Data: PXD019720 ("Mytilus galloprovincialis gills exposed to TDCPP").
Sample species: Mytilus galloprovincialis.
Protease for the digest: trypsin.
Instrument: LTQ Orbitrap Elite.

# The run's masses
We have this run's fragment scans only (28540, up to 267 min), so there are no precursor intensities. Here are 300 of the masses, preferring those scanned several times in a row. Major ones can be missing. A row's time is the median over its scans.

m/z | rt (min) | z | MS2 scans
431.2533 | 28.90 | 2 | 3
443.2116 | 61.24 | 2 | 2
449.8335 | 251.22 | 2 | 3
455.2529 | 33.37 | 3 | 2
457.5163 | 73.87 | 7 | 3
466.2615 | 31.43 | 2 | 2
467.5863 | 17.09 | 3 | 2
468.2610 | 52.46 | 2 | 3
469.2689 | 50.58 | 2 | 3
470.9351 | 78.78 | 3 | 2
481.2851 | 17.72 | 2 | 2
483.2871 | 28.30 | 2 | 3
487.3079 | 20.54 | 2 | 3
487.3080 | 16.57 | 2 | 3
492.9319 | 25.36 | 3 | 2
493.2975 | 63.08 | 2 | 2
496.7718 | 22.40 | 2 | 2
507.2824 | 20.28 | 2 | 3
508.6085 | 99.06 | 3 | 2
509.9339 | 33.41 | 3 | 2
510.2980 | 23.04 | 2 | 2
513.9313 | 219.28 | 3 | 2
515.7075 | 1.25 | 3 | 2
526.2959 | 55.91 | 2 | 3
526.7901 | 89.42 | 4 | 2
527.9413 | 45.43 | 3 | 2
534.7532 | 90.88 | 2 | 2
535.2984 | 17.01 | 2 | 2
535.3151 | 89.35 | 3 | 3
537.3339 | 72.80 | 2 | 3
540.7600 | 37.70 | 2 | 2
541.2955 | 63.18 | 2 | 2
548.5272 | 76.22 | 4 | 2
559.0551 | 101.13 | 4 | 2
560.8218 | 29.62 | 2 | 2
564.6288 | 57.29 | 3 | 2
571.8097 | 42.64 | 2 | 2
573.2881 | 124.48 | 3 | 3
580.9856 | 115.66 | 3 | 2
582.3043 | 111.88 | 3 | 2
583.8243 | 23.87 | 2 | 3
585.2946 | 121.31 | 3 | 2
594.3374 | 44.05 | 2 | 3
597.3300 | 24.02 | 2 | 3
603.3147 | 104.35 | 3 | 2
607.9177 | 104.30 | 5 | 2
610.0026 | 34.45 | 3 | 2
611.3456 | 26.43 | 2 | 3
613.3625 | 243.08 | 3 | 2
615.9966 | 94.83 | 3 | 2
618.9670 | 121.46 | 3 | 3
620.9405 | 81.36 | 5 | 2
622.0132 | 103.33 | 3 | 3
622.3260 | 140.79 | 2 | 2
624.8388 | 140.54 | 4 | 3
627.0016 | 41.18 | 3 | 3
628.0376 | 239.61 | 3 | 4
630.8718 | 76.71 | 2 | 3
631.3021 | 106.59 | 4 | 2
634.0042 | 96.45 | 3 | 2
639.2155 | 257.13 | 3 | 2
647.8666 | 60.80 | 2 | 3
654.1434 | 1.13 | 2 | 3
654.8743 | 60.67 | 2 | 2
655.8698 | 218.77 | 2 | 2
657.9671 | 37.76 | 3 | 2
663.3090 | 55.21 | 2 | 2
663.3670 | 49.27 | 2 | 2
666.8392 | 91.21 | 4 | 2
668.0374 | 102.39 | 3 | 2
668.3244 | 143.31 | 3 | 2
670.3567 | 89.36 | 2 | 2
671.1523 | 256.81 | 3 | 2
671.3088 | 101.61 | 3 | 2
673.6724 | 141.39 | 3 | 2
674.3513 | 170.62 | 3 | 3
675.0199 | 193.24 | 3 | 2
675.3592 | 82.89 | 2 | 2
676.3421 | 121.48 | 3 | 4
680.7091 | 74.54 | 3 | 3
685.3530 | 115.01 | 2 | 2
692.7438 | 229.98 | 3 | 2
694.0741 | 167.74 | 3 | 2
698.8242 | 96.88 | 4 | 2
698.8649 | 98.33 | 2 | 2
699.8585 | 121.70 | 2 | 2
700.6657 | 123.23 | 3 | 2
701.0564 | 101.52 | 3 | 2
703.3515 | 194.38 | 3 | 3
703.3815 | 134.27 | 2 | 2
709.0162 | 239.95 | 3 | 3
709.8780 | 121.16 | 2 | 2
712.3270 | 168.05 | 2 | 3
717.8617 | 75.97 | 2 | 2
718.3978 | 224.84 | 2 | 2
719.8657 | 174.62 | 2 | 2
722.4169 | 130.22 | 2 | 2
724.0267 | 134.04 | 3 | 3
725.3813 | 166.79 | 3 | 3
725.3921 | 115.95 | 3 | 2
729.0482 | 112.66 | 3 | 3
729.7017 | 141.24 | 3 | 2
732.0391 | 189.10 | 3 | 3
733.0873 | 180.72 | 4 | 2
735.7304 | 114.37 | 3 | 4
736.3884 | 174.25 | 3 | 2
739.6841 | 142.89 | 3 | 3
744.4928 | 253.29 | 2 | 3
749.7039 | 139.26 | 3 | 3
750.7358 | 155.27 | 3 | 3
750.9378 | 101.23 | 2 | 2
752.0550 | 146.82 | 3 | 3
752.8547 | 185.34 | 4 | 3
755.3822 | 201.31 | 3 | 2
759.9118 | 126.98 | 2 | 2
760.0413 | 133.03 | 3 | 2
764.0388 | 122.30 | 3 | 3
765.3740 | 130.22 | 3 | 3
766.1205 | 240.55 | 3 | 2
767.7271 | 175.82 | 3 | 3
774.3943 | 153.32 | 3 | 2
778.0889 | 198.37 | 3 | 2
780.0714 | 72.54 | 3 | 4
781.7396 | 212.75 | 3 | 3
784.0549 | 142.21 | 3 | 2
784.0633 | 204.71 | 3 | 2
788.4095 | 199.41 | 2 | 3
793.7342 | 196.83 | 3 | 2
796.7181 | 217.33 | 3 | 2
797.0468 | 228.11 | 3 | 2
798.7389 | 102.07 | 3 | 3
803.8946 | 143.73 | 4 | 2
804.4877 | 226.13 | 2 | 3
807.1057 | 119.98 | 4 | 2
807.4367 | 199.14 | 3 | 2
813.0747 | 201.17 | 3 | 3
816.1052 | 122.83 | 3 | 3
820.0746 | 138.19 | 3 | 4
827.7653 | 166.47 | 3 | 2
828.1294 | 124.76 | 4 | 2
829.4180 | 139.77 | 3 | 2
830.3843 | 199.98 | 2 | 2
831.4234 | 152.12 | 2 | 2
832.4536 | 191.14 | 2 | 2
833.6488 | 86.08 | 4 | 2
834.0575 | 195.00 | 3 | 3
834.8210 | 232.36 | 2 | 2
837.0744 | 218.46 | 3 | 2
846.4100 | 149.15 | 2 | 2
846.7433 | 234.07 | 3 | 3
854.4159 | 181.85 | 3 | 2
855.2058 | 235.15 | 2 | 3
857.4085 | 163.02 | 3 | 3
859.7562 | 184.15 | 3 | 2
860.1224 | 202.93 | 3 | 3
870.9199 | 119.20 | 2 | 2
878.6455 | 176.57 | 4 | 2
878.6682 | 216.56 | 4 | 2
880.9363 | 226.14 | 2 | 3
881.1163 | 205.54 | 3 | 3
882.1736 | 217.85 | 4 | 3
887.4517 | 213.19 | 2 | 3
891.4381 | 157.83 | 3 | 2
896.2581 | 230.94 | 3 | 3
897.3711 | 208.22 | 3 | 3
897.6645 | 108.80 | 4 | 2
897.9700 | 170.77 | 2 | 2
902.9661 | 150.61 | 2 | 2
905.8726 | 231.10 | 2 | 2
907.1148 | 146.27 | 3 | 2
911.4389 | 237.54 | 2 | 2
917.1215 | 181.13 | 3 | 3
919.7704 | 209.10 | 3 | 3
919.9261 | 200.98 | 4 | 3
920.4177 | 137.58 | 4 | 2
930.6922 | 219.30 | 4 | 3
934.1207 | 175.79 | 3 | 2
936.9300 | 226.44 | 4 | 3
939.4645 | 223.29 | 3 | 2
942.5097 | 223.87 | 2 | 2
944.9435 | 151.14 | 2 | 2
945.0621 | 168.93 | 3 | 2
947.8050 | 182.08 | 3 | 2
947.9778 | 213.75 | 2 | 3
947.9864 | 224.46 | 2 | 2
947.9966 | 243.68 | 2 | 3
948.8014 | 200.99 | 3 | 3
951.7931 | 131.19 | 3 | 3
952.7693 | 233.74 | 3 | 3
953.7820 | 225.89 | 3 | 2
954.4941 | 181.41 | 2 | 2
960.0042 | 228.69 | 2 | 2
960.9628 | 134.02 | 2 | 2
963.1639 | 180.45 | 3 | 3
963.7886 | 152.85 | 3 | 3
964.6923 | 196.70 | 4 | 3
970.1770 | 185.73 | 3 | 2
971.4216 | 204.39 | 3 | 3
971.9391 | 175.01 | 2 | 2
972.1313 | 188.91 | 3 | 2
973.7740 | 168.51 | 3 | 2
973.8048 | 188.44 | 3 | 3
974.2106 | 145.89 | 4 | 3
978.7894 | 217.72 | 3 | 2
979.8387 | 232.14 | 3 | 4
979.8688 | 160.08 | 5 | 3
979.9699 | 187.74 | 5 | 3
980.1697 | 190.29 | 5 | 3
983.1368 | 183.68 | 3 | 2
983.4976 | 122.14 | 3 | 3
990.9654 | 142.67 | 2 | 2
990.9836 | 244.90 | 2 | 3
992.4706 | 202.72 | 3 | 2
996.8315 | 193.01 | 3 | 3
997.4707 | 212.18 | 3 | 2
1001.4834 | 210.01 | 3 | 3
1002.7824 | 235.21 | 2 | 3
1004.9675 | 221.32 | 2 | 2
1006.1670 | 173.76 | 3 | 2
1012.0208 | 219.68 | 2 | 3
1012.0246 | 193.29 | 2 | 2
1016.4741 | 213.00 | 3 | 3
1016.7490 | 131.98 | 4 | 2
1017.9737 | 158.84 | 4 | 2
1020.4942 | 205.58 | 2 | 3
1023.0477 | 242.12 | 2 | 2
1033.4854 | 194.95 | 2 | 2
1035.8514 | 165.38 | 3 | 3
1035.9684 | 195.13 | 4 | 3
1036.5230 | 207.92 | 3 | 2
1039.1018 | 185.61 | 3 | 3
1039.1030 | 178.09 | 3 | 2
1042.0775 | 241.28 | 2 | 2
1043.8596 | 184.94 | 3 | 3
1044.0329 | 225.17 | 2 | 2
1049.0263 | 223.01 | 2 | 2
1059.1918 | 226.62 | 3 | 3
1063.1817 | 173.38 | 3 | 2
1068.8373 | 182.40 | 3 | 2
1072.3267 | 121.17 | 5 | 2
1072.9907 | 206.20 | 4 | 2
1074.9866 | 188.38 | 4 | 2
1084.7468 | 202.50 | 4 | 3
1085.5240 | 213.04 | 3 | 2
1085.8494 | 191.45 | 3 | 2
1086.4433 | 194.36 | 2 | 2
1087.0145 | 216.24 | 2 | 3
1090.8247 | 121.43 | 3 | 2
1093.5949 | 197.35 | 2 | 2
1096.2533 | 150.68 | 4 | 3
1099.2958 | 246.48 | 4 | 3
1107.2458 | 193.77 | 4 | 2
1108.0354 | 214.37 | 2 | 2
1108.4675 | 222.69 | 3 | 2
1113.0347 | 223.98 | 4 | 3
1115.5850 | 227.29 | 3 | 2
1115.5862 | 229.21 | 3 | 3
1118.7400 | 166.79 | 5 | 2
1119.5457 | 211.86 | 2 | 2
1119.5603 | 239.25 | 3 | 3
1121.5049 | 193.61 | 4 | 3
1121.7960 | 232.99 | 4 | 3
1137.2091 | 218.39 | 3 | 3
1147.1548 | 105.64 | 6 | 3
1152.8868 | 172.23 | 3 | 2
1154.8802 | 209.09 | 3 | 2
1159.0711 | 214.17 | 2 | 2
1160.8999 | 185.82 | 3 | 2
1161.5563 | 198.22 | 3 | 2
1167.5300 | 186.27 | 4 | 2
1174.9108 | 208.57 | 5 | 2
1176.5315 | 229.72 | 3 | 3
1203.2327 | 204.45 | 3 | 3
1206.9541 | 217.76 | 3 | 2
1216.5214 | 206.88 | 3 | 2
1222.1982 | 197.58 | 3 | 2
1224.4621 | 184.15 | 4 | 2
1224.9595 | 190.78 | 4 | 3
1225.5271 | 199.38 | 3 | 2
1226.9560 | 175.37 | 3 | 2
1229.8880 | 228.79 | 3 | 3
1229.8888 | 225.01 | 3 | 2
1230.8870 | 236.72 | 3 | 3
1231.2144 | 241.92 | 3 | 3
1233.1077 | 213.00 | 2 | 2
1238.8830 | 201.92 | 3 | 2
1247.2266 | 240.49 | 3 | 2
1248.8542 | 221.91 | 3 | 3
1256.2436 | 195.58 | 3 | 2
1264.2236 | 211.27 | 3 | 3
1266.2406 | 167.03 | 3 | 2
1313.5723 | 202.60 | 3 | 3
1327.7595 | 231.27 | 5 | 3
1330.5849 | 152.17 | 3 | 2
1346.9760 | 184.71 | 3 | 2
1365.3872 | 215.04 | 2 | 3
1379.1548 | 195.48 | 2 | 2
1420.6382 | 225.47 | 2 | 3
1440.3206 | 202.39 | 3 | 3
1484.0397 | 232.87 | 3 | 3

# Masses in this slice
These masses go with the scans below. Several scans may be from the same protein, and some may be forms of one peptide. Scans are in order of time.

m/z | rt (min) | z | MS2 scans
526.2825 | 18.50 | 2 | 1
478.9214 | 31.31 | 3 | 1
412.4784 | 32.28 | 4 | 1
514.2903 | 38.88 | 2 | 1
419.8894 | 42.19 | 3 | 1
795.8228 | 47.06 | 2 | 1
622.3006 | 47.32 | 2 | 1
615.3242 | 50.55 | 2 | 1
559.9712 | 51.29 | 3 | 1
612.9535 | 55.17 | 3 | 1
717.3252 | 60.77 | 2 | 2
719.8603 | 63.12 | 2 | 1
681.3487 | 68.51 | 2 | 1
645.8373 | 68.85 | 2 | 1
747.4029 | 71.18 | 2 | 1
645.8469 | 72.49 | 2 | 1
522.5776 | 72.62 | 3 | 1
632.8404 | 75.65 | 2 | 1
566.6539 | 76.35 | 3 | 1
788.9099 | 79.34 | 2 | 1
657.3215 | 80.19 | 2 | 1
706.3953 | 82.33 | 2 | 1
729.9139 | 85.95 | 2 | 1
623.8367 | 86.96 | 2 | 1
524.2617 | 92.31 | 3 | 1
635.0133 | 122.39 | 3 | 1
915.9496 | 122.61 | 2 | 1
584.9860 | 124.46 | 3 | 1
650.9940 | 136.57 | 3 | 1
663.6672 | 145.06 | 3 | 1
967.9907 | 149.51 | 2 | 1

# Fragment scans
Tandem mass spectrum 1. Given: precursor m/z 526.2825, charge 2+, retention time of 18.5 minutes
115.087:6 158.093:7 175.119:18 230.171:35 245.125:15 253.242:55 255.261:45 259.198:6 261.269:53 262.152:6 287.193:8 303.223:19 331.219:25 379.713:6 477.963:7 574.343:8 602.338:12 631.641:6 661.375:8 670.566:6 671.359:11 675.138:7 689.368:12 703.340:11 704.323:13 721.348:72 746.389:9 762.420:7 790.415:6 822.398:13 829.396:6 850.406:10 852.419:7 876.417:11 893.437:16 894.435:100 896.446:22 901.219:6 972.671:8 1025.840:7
Peak annotations: 721.35 y7; 230.17 tag ion; 331.22 b1; 303.22 a1; 175.12 y1; 245.13 y2-17; 704.32 y7-17; 602.34 b4; 689.37 b5; 703.34 y7-18; 671.36 b5-18; 661.38 a5; 574.34 a4; 158.09 y1-17; 762.42 a6; 790.42 b6; 262.15 y2
Putative peptide: [TMT6plex]-TPSSSTSR (98%)
Source protein: LIM zinc-binding domain-containing protein (MGAL_10B092248A, A0A8B6FBW2)

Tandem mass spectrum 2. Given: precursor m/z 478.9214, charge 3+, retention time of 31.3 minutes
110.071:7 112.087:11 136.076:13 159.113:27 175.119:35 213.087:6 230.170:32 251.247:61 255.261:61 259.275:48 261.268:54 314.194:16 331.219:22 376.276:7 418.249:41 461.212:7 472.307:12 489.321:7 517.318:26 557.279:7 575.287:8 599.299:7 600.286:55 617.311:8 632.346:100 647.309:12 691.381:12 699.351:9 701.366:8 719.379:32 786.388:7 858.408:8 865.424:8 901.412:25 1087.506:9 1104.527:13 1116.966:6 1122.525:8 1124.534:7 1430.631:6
Peak annotations: 632.35 b4; 600.29 y5-17; 418.25 b2; 175.12 y1; 719.38 b5; 230.17 tag ion; 517.32 b3; 901.41 y8-17; 331.22 b1; 314.19 y2-17; 1104.53 b9; 691.38 a5; 112.09 imm R-17; 1087.51 b9-17; 699.35 y6-17; 701.37 b5-18; 617.31 y5; 599.30 y5-18; 786.39 y7-17; 489.32 a3
Putative peptide: [TMT6plex]-TSVDSVGNDRR (99%)
Source protein: Uncharacterized protein (MGAL_10B055727, A0A8B6DMB9)

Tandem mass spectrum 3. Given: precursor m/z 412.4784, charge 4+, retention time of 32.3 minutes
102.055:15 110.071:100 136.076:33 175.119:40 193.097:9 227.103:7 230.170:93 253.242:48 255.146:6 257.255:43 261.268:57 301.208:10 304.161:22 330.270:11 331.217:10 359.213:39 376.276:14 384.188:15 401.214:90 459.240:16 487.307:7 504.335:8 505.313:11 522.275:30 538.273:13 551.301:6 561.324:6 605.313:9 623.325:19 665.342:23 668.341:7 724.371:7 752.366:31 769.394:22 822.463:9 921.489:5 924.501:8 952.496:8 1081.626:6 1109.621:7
Peak annotations: 110.07 imm H; 230.17 tag ion; 401.21 y3; 175.12 y1; 359.21 b1; 136.08 imm Y; 752.37 b4; 522.28 b2; 304.16 y2; 623.33 b3; 384.19 y3-17; 102.06 imm E; 538.27 y4; 331.22 a1; 605.31 b3-18; 227.10 internal PE; 487.31 internal EK[TMT6plex]; 724.37 a4; 1109.62 b5; 1081.63 a5
Putative peptide: [TMT6plex]-EYTEK[TMT6plex]HPER (99%)
Source protein: Uncharacterized protein (MGAL_10B032242, A0A8B6H2V7)

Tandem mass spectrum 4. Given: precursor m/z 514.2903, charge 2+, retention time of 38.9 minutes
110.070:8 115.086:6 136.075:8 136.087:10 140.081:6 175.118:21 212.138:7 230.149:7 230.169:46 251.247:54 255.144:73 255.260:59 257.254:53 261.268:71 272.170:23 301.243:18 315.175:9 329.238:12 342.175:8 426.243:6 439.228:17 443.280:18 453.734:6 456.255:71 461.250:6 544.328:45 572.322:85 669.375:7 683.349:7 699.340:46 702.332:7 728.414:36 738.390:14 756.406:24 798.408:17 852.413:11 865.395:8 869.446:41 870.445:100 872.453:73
Peak annotations: 572.32 b4; 255.14 y2-17; 456.26 y4; 230.17 tag ion; 699.34 y7; 544.33 a4; 728.41 a6; 756.41 b6; 272.17 y2; 175.12 y1; 301.24 a1; 443.28 b3; 439.23 y4-17; 738.39 b6-18; 329.24 b1; 342.18 y3-17; 669.38 b5
Putative peptide: [TMT6plex]-VGGEPSPR (99%)
Source protein: Calponin-homology (CH) domain-containing protein (MGAL_10B092334B, A0A8B6CDM1)

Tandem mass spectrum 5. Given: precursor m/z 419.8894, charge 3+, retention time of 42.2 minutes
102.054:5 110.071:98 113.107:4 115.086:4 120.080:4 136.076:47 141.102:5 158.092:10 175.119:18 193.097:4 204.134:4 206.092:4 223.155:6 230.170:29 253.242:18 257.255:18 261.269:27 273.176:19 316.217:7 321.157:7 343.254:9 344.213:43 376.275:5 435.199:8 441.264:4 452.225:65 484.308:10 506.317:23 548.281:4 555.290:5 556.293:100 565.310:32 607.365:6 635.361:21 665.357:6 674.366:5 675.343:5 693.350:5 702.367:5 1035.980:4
Peak annotations: 556.29 b3; 110.07 imm H; 452.23 y4; 136.08 imm Y; 344.21 b1; 565.31 y5; 230.17 tag ion; 175.12 y1; 158.09 y1-17; 435.20 y4-17; 321.16 y2-17; 316.22 a1; 665.36 a4; 693.35 b4; 702.37 y6; 675.34 b4-18; 441.26 b2; 548.28 y5-17
Putative peptide: [TMT6plex]-NPDHIGGYR (99%)
Source protein: dolichyl-diphosphooligosaccharide--protein glycotransferase (MGAL_10B040928, A0A8B6GD52)

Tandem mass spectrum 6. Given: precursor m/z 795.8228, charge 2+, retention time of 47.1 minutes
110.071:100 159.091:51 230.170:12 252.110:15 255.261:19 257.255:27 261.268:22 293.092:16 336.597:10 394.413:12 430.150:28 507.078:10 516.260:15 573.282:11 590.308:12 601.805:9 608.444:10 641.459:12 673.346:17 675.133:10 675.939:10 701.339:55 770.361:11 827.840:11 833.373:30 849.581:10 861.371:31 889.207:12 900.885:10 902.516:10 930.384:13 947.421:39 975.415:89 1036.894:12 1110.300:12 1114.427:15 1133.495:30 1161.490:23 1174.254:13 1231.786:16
Peak annotations: 110.07 imm H; 975.42 b7; 701.34 b5; 159.09 imm W; 947.42 a7; 861.37 b6; 833.37 a6; 1133.50 a8; 430.15 y3; 1161.49 b8; 673.35 a5; 293.09 y2; 252.11 internal HN; 516.26 b3; 230.17 tag ion; 573.28 b4
Putative peptide: [TMT6plex]-DGNGQC[Carbamidomethyl]NWHNC[Carbamidomethyl] (99%)
Source protein: NTR domain-containing protein (MGAL_10B092205A, A0A8B6BPL4)

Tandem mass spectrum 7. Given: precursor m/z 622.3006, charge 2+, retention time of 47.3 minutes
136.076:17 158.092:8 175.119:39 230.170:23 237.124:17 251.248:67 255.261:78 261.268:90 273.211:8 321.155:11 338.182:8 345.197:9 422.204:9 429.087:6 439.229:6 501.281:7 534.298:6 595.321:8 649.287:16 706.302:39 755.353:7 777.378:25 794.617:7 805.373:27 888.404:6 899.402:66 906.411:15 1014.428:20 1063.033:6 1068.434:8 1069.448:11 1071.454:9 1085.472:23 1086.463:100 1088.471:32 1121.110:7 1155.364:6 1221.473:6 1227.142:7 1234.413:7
Peak annotations: 899.40 y8; 175.12 y1; 706.30 b5; 805.37 b6; 777.38 a6; 230.17 tag ion; 136.08 imm Y; 649.29 b4; 906.41 b7; 321.16 y2-17; 422.20 y3-17; 345.20 b1; 158.09 y1-17; 595.32 y5; 338.18 y2; 755.35 y6; 888.40 b7-18; 439.23 y3
Putative peptide: [TMT6plex]-DGSC[Carbamidomethyl]GVTYR (99%)
Source protein: Calponin-homology (CH) domain-containing protein (MGAL_10B092334B, A0A8B6CDM1)

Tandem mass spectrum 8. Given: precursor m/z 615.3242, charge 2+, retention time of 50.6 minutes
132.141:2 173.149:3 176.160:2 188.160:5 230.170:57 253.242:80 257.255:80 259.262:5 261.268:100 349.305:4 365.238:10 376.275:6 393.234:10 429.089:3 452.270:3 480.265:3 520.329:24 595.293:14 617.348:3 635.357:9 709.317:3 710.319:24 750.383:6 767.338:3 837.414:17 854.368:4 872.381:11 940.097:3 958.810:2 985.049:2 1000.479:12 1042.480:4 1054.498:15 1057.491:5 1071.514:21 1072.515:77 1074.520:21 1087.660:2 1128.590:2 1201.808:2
Peak annotations: 230.17 tag ion; 520.33 y3; 710.32 b4; 837.41 y6; 595.29 b3; 393.23 b1; 365.24 a1; 635.36 y4; 376.28 y1; 750.38 y5; 854.37 b6; 767.34 b5; 480.27 b2; 452.27 a2; 617.35 y4-18
Putative peptide: [TMT6plex]-YSDDGSK[TMT6plex] (99%)
Source protein: WD repeat-containing protein 61 (MGAL_10B026587, A0A8B6GS64)

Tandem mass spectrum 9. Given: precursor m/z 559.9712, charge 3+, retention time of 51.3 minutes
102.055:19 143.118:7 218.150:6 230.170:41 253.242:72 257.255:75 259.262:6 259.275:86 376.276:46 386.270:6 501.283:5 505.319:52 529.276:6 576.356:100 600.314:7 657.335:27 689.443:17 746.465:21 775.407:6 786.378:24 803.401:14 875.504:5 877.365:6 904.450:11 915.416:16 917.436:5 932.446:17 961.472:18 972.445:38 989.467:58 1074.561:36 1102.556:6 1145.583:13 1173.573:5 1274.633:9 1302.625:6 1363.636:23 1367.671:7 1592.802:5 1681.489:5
Peak annotations: 576.36 y3; 989.47 b7; 505.32 y2; 376.28 y1; 230.17 tag ion; 972.45 b7-17; 1074.56 a8; 657.34 b4-17; 786.38 b5-17; 746.47 y5; 102.06 imm E; 961.47 a7; 932.45 b6; 689.44 y4; 915.42 b6-17; 803.40 b5; 904.45 a6; 1274.63 y10-18; 600.31 b3-17; 1102.56 b8; 775.41 a5; 529.28 b2-17; 386.27 b1; 1302.63 b10; 875.50 y6; 1173.57 b9
Putative peptide: [TMT6plex]-RC[Carbamidomethyl]AGEEGIAEK[TMT6plex] (99%)
Source protein: phosphoenolpyruvate carboxykinase (GTP) (MGAL_10B018446, A0A8B6CG53)

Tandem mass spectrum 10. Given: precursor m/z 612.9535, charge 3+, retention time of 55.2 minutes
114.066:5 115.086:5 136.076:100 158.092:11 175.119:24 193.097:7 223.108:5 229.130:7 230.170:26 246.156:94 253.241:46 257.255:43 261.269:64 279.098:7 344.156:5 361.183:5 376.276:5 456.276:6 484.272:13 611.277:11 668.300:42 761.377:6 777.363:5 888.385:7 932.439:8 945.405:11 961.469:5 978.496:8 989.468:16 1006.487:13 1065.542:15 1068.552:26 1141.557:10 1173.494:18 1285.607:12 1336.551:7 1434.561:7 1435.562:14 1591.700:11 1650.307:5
Peak annotations: 136.08 imm Y; 246.16 y2; 668.30 y6; 230.17 tag ion; 175.12 y1; 1173.49 y13; 989.47 b9-17; 1006.49 b9; 484.27 b2-17; 1591.70 b14; 158.09 y1-17; 945.41 y9; 611.28 y5; 978.50 a9; 932.44 b8-17; 1336.55 y14; 229.13 y2-17; 888.39 y8; 279.10 internal YD; 761.38 b5-17; 344.16 y3-17; 361.18 y3
Putative peptide: [TMT6plex]-DRYGGGGGGYGSYDAR (99%)
Source protein: RNA-binding protein 4 (MGAL_10B084481, A0A8B6FIE8)

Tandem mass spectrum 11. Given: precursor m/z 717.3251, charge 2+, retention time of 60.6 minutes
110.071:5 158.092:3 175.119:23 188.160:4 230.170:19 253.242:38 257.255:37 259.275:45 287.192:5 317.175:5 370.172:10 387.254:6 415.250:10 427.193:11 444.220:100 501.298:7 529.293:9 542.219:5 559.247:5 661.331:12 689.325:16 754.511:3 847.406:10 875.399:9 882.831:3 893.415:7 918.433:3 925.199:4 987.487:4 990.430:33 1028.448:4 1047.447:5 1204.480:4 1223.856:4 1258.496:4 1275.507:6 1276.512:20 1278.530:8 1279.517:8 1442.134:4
Peak annotations: 444.22 y4; 990.43 b6; 175.12 y1; 230.17 tag ion; 689.33 b4; 661.33 a4; 427.19 y4-17; 370.17 y3-17; 847.41 a5; 415.25 b2; 529.29 b3; 875.40 b5; 501.30 a3; 387.25 a2; 542.22 y5-17; 287.19 b1; 559.25 y5; 1047.45 b7; 158.09 y1-17
Putative peptide: [TMT6plex]-GQNC[Carbamidomethyl]WN[Deamidated]GPDR (99%)
Source protein: Glucosidase 2 subunit beta (MGAL_10B008376, A0A8B6BHJ8)

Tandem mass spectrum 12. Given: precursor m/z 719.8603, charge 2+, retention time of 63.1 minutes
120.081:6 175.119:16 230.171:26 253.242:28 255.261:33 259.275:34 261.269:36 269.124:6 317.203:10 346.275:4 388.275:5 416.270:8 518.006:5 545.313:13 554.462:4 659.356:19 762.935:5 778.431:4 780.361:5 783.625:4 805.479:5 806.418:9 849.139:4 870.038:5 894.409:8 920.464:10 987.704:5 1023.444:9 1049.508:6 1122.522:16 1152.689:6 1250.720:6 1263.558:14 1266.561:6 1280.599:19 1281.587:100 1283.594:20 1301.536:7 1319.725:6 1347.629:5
Peak annotations: 230.17 tag ion; 659.36 b4; 1122.52 y9; 175.12 y1; 545.31 b3; 317.20 b1; 920.46 b6; 806.42 b5; 1023.44 y8; 416.27 b2; 894.41 y7; 120.08 imm F; 1049.51 b7; 780.36 y6; 388.28 a2; 778.43 a5
Putative peptide: [TMT6plex]-SVENFNESQR (99%)
Source protein: Dynein heavy chain 1, cytosolic (MGAL_10B092103, A0A8B6BSM2)

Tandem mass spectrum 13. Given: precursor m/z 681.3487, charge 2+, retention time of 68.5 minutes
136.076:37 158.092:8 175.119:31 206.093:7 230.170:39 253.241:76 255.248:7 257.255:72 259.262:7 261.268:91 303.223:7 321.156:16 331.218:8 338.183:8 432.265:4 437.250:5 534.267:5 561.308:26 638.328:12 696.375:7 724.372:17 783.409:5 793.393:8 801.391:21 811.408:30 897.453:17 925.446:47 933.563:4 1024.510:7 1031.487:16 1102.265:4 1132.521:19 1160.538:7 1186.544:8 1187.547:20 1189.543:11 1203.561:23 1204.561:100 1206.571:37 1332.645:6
Peak annotations: 925.45 b6; 230.17 tag ion; 136.08 imm Y; 175.12 y1; 811.41 b5; 561.31 b3; 801.39 y6; 897.45 a6; 724.37 b4; 321.16 y2-17; 1031.49 y8; 638.33 y5; 793.39 b5-18; 338.18 y2; 158.09 y1-17; 331.22 b1; 696.38 a4; 1024.51 b7; 303.22 a1; 783.41 a5; 437.25 y3; 534.27 y4-17; 432.27 b2
Putative peptide: [TMT6plex]-TTEYSNVYR (99%)
Source protein: Uncharacterized protein (MGAL_10B032242, A0A8B6H2V7)

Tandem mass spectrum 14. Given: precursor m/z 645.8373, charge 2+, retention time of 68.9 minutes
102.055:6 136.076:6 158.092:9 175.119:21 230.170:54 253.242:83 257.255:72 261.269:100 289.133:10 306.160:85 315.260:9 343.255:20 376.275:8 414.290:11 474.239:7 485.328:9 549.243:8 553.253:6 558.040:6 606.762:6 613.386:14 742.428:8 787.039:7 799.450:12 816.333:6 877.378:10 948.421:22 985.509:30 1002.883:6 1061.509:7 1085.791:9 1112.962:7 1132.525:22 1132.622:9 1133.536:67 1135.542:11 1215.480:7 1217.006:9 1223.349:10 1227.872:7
Peak annotations: 306.16 y2; 230.17 tag ion; 985.51 b8; 948.42 y9; 175.12 y1; 343.26 b1; 613.39 b4; 799.45 b6; 414.29 b2; 877.38 y8; 289.13 y2-17; 485.33 b3; 315.26 a1; 158.09 y1-17; 742.43 b5; 549.24 y5; 102.06 imm E
Putative peptide: [TMT6plex]-LAAQEGADMR (99%)
Source protein: Uncharacterized protein (MGAL_10B004440, A0A8B6GZH6)

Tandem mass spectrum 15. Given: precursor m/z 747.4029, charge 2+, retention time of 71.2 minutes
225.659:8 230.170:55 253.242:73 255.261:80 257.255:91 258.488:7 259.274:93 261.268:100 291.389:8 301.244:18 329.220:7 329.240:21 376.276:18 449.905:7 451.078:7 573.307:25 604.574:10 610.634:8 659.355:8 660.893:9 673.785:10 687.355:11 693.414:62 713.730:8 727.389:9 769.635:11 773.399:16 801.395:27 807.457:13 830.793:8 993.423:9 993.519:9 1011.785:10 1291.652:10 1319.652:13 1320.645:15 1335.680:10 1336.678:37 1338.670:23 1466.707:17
Peak annotations: 693.41 y4; 230.17 tag ion; 801.40 b5; 573.31 b3; 329.24 b1; 301.24 a1; 376.28 y1; 773.40 a5; 807.46 y5; 687.36 b4; 659.36 a4
Putative peptide: [TMT6plex]-VEDNNPGYK[TMT6plex] (99%)
Source protein: Hypoxanthine phosphoribosyltransferase (MGAL_10B042839, A0A8B6GN96)

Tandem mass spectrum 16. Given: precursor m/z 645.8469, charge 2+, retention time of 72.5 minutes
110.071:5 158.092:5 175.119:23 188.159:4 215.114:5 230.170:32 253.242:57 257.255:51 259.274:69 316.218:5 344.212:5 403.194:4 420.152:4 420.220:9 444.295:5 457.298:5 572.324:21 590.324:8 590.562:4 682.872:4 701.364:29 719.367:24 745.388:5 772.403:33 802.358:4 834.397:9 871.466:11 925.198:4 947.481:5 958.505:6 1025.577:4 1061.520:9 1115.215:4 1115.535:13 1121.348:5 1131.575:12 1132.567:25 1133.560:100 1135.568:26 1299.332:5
Peak annotations: 772.40 b5; 230.17 tag ion; 701.36 b4; 719.37 y7; 175.12 y1; 572.32 b3; 871.47 b6; 420.22 y4; 834.40 y8; 590.32 y6; 958.51 b7; 947.48 y9; 344.21 b1; 316.22 a1; 158.09 y1-17; 457.30 b2; 215.11 y2-17; 403.19 y4-17
Putative peptide: [TMT6plex]-NLDEAVSTGR (99%)
Source protein: VWFD domain-containing protein (MGAL_10B075027, A0A8B6DL53)

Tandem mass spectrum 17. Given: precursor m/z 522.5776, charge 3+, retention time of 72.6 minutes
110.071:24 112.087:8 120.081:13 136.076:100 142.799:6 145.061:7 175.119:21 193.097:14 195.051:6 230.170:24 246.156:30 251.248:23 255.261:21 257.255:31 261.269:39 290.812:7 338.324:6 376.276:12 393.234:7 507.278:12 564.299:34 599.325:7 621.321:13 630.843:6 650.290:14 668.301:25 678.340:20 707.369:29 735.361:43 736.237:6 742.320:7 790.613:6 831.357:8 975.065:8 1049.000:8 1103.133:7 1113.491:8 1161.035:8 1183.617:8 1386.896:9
Relative to scan 10, this peptide measures about 271.13 Da lighter. Recurring here: scan 10's y1, y2 and y6. Shifted by that mass: that scan's b9 to 735.36 (b7 here).
Peak annotations: 136.08 imm Y; 735.36 b7; 564.30 b4; 246.16 y2; 707.37 a7; 668.30 y6; 230.17 tag ion; 175.12 y1; 678.34 b6; 650.29 y6-18; 621.32 b5; 507.28 b3; 831.36 y7; 112.09 imm R-17; 393.23 b1; 145.06 internal GS
Putative peptide: [TMT6plex]-YGGGGGGYGSYDAR (99%)
Source protein: RNA-binding protein 4 (MGAL_10B084481, A0A8B6FIE8)

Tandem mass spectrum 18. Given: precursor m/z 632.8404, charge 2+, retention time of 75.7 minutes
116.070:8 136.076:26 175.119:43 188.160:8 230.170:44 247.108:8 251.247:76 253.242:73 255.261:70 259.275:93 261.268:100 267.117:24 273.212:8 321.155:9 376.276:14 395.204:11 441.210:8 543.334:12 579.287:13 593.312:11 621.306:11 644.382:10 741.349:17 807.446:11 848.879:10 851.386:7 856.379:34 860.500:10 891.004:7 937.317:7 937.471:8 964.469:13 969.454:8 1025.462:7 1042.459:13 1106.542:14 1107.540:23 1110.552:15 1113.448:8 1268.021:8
Peak annotations: 230.17 tag ion; 175.12 y1; 136.08 imm Y; 964.47 y8; 543.33 b3; 807.45 b5; 644.38 b4; 441.21 y4-17; 273.21 a1; 851.39 y7
Putative peptide: [TMT6plex]-ALETYPADR (99%)
Source protein: mRNA (guanine-N(7))-methyltransferase (MGAL_10B074667, A0A8B6EWS1)

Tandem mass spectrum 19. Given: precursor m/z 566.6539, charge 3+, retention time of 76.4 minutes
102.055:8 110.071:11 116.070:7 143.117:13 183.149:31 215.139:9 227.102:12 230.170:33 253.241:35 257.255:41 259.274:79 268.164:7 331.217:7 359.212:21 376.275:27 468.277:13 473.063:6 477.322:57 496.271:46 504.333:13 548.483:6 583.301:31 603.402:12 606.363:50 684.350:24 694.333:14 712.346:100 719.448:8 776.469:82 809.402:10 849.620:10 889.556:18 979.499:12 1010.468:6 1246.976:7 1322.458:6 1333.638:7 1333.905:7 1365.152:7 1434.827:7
Peak annotations: 712.35 b4; 776.47 y5; 477.32 y2; 606.36 y3; 496.27 b2; 230.17 tag ion; 583.30 b3; 376.28 y1; 684.35 a4; 359.21 b1; 889.56 y6; 694.33 b4-18; 468.28 a2; 979.50 b7; 227.10 internal EP; 110.07 imm H; 809.40 b5; 102.06 imm E; 719.45 y4; 268.16 internal PIG; 331.22 a1
Putative peptide: [TMT6plex]-EHSEPIGLETK[TMT6plex] (99%)
Source protein: Methenyltetrahydrofolate synthase domain-containing protein (MGAL_10B085656, A0A8B6HRA5)

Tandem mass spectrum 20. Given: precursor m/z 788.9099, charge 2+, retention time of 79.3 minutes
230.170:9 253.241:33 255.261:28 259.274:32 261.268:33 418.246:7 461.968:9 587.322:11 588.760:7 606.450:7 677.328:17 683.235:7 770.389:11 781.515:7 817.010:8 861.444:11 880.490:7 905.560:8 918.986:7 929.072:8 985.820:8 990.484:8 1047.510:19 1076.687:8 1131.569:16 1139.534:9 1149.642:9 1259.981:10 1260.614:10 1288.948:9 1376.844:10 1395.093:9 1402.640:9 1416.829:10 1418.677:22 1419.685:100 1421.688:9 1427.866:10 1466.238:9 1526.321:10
Peak annotations: 1047.51 b9; 677.33 b5; 1131.57 y12; 587.32 y6; 861.44 b7; 1260.61 y13; 230.17 tag ion; 990.48 b8; 418.25 a2
Putative peptide: [TMT6plex]-SEGSSIAEGIGQGR (90%)
Source protein: Cysteine synthase 1 (MGAL_10B017601, A0A8B6CM37)

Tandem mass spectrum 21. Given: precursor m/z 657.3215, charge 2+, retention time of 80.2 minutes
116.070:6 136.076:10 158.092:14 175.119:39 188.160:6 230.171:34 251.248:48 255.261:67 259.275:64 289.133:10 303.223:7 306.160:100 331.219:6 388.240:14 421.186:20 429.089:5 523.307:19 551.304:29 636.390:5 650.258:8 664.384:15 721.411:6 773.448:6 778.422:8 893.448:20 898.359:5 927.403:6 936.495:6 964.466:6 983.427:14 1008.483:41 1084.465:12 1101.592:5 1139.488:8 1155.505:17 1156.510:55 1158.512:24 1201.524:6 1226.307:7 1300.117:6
Peak annotations: 306.16 y2; 1008.48 b8; 175.12 y1; 230.17 tag ion; 551.30 b3; 893.45 b7; 421.19 y3; 523.31 a3; 664.38 b4; 388.24 b2; 983.43 y9; 158.09 y1-17; 136.08 imm Y; 289.13 y2-17; 650.26 y6; 778.42 b6; 303.22 a1; 331.22 b1; 721.41 b5; 636.39 a4
Putative peptide: [TMT6plex]-TGYIGGDDMR (99%)
Source protein: EF-hand domain-containing protein 1 (MGAL_10B034900, A0A8B6DR40)

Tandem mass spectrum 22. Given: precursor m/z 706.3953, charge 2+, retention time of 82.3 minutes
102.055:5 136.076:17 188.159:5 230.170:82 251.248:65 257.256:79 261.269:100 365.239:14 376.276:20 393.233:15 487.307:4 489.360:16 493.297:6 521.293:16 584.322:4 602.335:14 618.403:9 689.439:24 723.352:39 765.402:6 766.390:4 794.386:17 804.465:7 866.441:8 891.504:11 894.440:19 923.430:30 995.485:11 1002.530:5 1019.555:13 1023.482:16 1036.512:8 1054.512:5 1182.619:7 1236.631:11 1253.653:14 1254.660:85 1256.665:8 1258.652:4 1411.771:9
Peak annotations: 230.17 tag ion; 723.35 b4; 923.43 b6; 689.44 y4; 376.28 y1; 794.39 b5; 136.08 imm Y; 521.29 b2; 489.36 y2; 393.23 b1; 365.24 a1; 1019.56 y7; 891.50 y6; 618.40 y3; 1036.51 b7; 804.47 y5; 493.30 a2; 102.06 imm E; 1002.53 y7-17; 766.39 a5
Putative peptide: [TMT6plex]-YQSDAELK[TMT6plex] (99%)
Source protein: IF rod domain-containing protein (MGAL_10B045472, A0A8B6FYZ0)

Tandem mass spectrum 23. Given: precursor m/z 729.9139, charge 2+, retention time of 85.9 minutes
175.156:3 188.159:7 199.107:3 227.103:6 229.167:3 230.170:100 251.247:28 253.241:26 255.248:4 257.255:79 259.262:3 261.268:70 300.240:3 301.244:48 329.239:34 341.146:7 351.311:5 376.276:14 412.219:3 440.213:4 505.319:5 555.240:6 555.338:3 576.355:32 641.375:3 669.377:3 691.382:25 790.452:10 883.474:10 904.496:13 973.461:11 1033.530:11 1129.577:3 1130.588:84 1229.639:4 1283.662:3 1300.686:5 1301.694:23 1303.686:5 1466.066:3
Peak annotations: 230.17 tag ion; 1130.59 y8; 301.24 a1; 329.24 b1; 576.36 y3; 691.38 y4; 376.28 y1; 904.50 y6; 1033.53 y7; 883.47 b6; 790.45 y5; 341.15 internal PEN; 227.10 internal PE; 555.24 internal PENVD; 505.32 y2; 440.21 internal PENV; 199.11 internal PE-28; 669.38 b4; 555.34 b3
Putative peptide: [TMT6plex]-VPENVDAEK[TMT6plex] (99%)
Source protein: Small heat shock protein 24.1 (G3GAE5)

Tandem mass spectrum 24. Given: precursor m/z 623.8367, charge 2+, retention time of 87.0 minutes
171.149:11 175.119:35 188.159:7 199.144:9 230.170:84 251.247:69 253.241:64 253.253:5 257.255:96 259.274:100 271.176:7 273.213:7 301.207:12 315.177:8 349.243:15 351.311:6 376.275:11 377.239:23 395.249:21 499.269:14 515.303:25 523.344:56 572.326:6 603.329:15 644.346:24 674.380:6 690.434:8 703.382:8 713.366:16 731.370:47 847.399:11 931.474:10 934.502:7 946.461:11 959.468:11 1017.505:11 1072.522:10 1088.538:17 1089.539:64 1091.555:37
Peak annotations: 230.17 tag ion; 731.37 b5; 175.12 y1; 515.30 b3; 644.35 b4; 713.37 b5-18; 603.33 y5; 499.27 y4-17; 301.21 b1; 847.40 y7; 959.47 b7; 946.46 y8; 931.47 a7; 703.38 a5; 273.21 a1; 271.18 y2-17
Putative peptide: [TMT6plex]-AVDESPMLR (99%)
Source protein: IF rod domain-containing protein (MGAL_10B045472, A0A8B6FYZ0)

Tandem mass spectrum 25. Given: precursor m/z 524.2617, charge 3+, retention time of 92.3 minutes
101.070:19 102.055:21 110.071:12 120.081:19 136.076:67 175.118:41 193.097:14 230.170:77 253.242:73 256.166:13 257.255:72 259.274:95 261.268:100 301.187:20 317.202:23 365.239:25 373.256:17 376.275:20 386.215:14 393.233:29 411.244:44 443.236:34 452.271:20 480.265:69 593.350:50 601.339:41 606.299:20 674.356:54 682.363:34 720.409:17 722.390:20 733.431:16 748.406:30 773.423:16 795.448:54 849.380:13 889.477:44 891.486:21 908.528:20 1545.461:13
Peak annotations: 230.17 tag ion; 480.27 b2; 136.08 imm Y; 593.35 b3; 175.12 y1; 443.24 y4; 317.20 b1; 102.06 imm E; 606.30 y5; 452.27 a2; 722.39 b4; 101.07 imm Q; 386.22 y3; 849.38 y7
Putative peptide: [TMT6plex]-SYLEQDYGPNR (99%)
Source protein: Glucosidase 2 subunit beta (MGAL_10B008376, A0A8B6BHJ8)

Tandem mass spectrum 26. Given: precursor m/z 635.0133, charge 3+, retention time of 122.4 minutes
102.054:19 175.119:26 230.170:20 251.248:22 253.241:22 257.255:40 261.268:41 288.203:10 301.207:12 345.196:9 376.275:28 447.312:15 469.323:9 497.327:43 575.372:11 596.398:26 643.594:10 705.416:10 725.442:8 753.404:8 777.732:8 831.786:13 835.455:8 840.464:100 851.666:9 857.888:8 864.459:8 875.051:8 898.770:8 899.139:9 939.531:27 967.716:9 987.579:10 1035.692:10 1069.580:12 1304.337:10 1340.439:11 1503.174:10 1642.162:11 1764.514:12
Peak annotations: 840.46 b6; 497.33 b3; 376.28 y1; 939.53 b7; 596.40 b4; 230.17 tag ion; 102.05 imm E; 447.31 y2; 301.21 b1; 575.37 y3; 835.46 y5; 725.44 b5
Putative peptide: [TMT6plex]-APVVEDVEMEQAK[TMT6plex] (99%)
Source protein: Small heat shock protein 24.1 (G3GAE5)

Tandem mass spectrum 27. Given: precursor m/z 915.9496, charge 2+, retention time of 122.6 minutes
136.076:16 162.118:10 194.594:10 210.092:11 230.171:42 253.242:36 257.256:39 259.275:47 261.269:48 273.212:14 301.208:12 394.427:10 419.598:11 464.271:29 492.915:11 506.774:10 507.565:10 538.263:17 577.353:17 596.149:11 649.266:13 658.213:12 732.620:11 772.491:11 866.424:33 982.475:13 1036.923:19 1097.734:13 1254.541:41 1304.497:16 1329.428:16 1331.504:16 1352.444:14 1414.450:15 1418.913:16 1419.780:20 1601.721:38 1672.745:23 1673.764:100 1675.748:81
Peak annotations: 230.17 tag ion; 1254.54 y10; 866.42 b5; 464.27 b2; 538.26 y4; 577.35 b3; 136.08 imm Y; 273.21 a1; 301.21 b1
Putative peptide: [TMT6plex]-AYIC[Carbamidomethyl]EIGQEEAYR (75%)
Source protein: Contactin 1 (MGAL_10B010122, A0A8B6E9I2), if the peptide is right

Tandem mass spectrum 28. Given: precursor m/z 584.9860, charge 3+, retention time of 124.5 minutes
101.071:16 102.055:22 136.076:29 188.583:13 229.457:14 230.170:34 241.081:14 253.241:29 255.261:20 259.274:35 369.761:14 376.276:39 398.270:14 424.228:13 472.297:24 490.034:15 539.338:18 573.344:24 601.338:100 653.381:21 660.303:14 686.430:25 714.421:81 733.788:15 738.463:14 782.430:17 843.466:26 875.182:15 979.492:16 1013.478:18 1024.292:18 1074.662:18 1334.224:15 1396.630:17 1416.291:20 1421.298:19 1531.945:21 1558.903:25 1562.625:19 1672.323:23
Peak annotations: 601.34 b3; 714.42 b4; 376.28 y1; 230.17 tag ion; 136.08 imm Y; 843.47 b5; 686.43 a4; 573.34 a3; 472.30 b2; 102.06 imm E; 653.38 y3; 539.34 y2; 782.43 y4; 101.07 imm Q
Putative peptide: [TMT6plex]-IEELEQENYK[TMT6plex] (99%)
Source protein: Leucine zipper transcription factor-like protein 1 (MGAL_10B078269, A0A8B6EUH6)

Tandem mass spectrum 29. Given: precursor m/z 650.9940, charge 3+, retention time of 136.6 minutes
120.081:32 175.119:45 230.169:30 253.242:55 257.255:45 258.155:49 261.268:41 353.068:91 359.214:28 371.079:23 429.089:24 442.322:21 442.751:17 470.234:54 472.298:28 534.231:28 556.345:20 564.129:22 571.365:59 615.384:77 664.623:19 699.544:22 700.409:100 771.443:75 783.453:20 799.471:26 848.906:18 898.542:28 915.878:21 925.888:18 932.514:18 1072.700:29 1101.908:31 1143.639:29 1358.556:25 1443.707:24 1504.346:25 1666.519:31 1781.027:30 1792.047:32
Peak annotations: 700.41 b4; 771.44 b5; 571.37 b3; 470.23 y4-64; 258.16 y2-64; 175.12 y1; 120.08 imm F; 230.17 tag ion; 534.23 y4; 442.32 b2
Putative peptide: [TMT6plex]-VIEEAPSTFVDPDM[Oxidation]R (90%)
Source protein: Propionyl-CoA carboxylase alpha chain, mitochondrial (MGAL_10B025747, A0A8B6EHM7)

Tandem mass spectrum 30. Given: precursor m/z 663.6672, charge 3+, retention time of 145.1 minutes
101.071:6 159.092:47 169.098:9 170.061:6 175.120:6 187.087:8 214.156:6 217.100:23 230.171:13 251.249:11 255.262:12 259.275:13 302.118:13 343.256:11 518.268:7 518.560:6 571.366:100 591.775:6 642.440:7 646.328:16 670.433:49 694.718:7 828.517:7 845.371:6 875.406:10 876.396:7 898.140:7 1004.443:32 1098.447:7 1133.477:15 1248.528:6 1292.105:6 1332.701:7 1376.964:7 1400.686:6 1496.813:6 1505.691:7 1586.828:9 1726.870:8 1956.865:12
Peak annotations: 571.37 b3; 670.43 b4; 159.09 imm W; 1004.44 y8; 646.33 y5; 1133.48 y9; 230.17 tag ion; 343.26 b1; 875.41 y7; 518.27 y4; 642.44 a4; 175.12 y1; 101.07 imm Q
Putative peptide: [TMT6plex]-IIDVWEENDQQQSR (99%)
Source protein: Serine/threonine-protein phosphatase 6 regulatory subunit 3 (MGAL_10B025671, A0A8B6H459)

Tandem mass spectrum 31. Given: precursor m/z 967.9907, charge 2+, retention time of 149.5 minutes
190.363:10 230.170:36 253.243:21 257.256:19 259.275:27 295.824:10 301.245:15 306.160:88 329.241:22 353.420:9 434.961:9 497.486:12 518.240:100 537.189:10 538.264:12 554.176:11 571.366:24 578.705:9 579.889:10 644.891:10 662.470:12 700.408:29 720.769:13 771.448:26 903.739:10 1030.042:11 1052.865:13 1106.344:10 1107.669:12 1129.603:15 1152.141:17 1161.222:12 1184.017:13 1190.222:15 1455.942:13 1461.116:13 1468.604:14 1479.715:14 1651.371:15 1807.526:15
Relative to scan 29, the neutral mass is about 15.99 Da lighter. The peaks in common include that scan's b3, b4 and b5. Shifted by that mass: that scan's y4 to 518.24.
Peak annotations: 518.24 y4; 306.16 y2; 230.17 tag ion; 700.41 b4; 771.45 b5; 571.37 b3; 329.24 b1; 301.25 a1
Putative peptide: [TMT6plex]-VIEEAPSTFVDPDMR (90%)
Source protein: Propionyl-CoA carboxylase alpha chain, mitochondrial (MGAL_10B025747, A0A8B6EHM7)

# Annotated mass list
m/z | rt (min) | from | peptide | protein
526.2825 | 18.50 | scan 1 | [TMT6plex]-TPSSSTSR | LIM zinc-binding domain-containing protein (A0A8B6FBW2)
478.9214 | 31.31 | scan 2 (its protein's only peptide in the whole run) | [TMT6plex]-TSVDSVGNDRR | Uncharacterized protein (A0A8B6DMB9) (rests on one peptide)
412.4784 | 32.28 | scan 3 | [TMT6plex]-EYTEK[TMT6plex]HPER | Uncharacterized protein (A0A8B6H2V7)
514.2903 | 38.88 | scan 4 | [TMT6plex]-VGGEPSPR | Calponin-homology (CH) domain-containing protein (A0A8B6CDM1)
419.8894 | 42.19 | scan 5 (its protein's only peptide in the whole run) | [TMT6plex]-NPDHIGGYR | dolichyl-diphosphooligosaccharide--protein glycotransferase (A0A8B6GD52) (rests on one peptide)
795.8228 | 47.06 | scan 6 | [TMT6plex]-DGNGQC[Carbamidomethyl]NWHNC[Carbamidomethyl] | NTR domain-containing protein (A0A8B6BPL4)
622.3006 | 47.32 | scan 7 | [TMT6plex]-DGSC[Carbamidomethyl]GVTYR | Calponin-homology (CH) domain-containing protein (A0A8B6CDM1)
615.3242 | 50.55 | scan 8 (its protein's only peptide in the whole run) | [TMT6plex]-YSDDGSK[TMT6plex] | WD repeat-containing protein 61 (A0A8B6GS64) (rests on one peptide)
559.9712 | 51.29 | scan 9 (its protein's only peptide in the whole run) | [TMT6plex]-RC[Carbamidomethyl]AGEEGIAEK[TMT6plex] | phosphoenolpyruvate carboxykinase (GTP) (A0A8B6CG53) (rests on one peptide)
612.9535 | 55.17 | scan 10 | [TMT6plex]-DRYGGGGGGYGSYDAR | RNA-binding protein 4 (A0A8B6FIE8)
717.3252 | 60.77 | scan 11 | [TMT6plex]-GQNC[Carbamidomethyl]WN[Deamidated]GPDR | Glucosidase 2 subunit beta (A0A8B6BHJ8)
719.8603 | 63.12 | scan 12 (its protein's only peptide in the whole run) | [TMT6plex]-SVENFNESQR | Dynein heavy chain 1, cytosolic (A0A8B6BSM2) (rests on one peptide)
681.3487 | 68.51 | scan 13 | [TMT6plex]-TTEYSNVYR | Uncharacterized protein (A0A8B6H2V7)
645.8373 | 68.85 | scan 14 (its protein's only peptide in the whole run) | [TMT6plex]-LAAQEGADMR | Uncharacterized protein (A0A8B6GZH6) (rests on one peptide)
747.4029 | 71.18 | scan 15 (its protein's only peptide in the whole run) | [TMT6plex]-VEDNNPGYK[TMT6plex] | Hypoxanthine phosphoribosyltransferase (A0A8B6GN96) (rests on one peptide)
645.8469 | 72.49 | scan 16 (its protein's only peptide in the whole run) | [TMT6plex]-NLDEAVSTGR | VWFD domain-containing protein (A0A8B6DL53) (rests on one peptide)
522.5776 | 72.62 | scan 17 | [TMT6plex]-YGGGGGGYGSYDAR | RNA-binding protein 4 (A0A8B6FIE8)
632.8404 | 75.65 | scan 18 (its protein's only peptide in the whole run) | [TMT6plex]-ALETYPADR | mRNA (guanine-N(7))-methyltransferase (A0A8B6EWS1) (rests on one peptide)
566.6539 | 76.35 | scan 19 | [TMT6plex]-EHSEPIGLETK[TMT6plex] | Methenyltetrahydrofolate synthase domain-containing protein (A0A8B6HRA5)
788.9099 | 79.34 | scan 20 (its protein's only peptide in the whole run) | [TMT6plex]-SEGSSIAEGIGQGR | Cysteine synthase 1 (A0A8B6CM37) (rests on one peptide)
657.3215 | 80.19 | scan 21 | [TMT6plex]-TGYIGGDDMR | EF-hand domain-containing protein 1 (A0A8B6DR40)
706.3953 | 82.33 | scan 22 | [TMT6plex]-YQSDAELK[TMT6plex] | IF rod domain-containing protein (A0A8B6FYZ0)
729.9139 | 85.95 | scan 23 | [TMT6plex]-VPENVDAEK[TMT6plex] | Small heat shock protein 24.1 (G3GAE5)
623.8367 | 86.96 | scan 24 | [TMT6plex]-AVDESPMLR | IF rod domain-containing protein (A0A8B6FYZ0)
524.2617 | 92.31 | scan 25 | [TMT6plex]-SYLEQDYGPNR | Glucosidase 2 subunit beta (A0A8B6BHJ8)
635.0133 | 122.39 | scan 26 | [TMT6plex]-APVVEDVEMEQAK[TMT6plex] | Small heat shock protein 24.1 (G3GAE5)
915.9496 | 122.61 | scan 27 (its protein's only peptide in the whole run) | [TMT6plex]-AYIC[Carbamidomethyl]EIGQEEAYR (uncertain) | Contactin 1 (A0A8B6E9I2), if the peptide is right (rests on one peptide)
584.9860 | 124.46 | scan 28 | [TMT6plex]-IEELEQENYK[TMT6plex] | Leucine zipper transcription factor-like protein 1 (A0A8B6EUH6)
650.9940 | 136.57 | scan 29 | [TMT6plex]-VIEEAPSTFVDPDM[Oxidation]R | Propionyl-CoA carboxylase alpha chain, mitochondrial (A0A8B6EHM7)
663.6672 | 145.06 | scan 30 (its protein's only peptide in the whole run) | [TMT6plex]-IIDVWEENDQQQSR | Serine/threonine-protein phosphatase 6 regulatory subunit 3 (A0A8B6H459) (rests on one peptide)
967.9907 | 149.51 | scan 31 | [TMT6plex]-VIEEAPSTFVDPDMR | Propionyl-CoA carboxylase alpha chain, mitochondrial (A0A8B6EHM7)

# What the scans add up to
- Scans 3 and 13: 2 peptides of Uncharacterized protein (MGAL_10B032242, A0A8B6H2V7). These scans cover residues 32-40 and 104-112 of its 455 residues.
- Scans 4 and 7: 2 peptides of Calponin-homology (CH) domain-containing protein (MGAL_10B092334B, A0A8B6CDM1). These scans cover residues 2245-2252 and 2375-2383 of its 2730 residues.
- Scans 10 and 17: 2 peptides of RNA-binding protein 4 (MGAL_10B084481, A0A8B6FIE8). These scans cover residues 167-182 of its 269 residues.
- Scans 11 and 25: 2 peptides of Glucosidase 2 subunit beta (MGAL_10B008376, A0A8B6BHJ8). These scans cover residues 429-439 and 501-510 of its 559 residues.
- Scans 22 and 24: 2 peptides of IF rod domain-containing protein (MGAL_10B045472, A0A8B6FYZ0). These scans cover residues 229-237 and 335-342 of its 519 residues.
- Scans 23 and 26: 2 peptides of Small heat shock protein 24.1 (G3GAE5). These scans cover residues 112-120 and 234-246 of its 247 residues.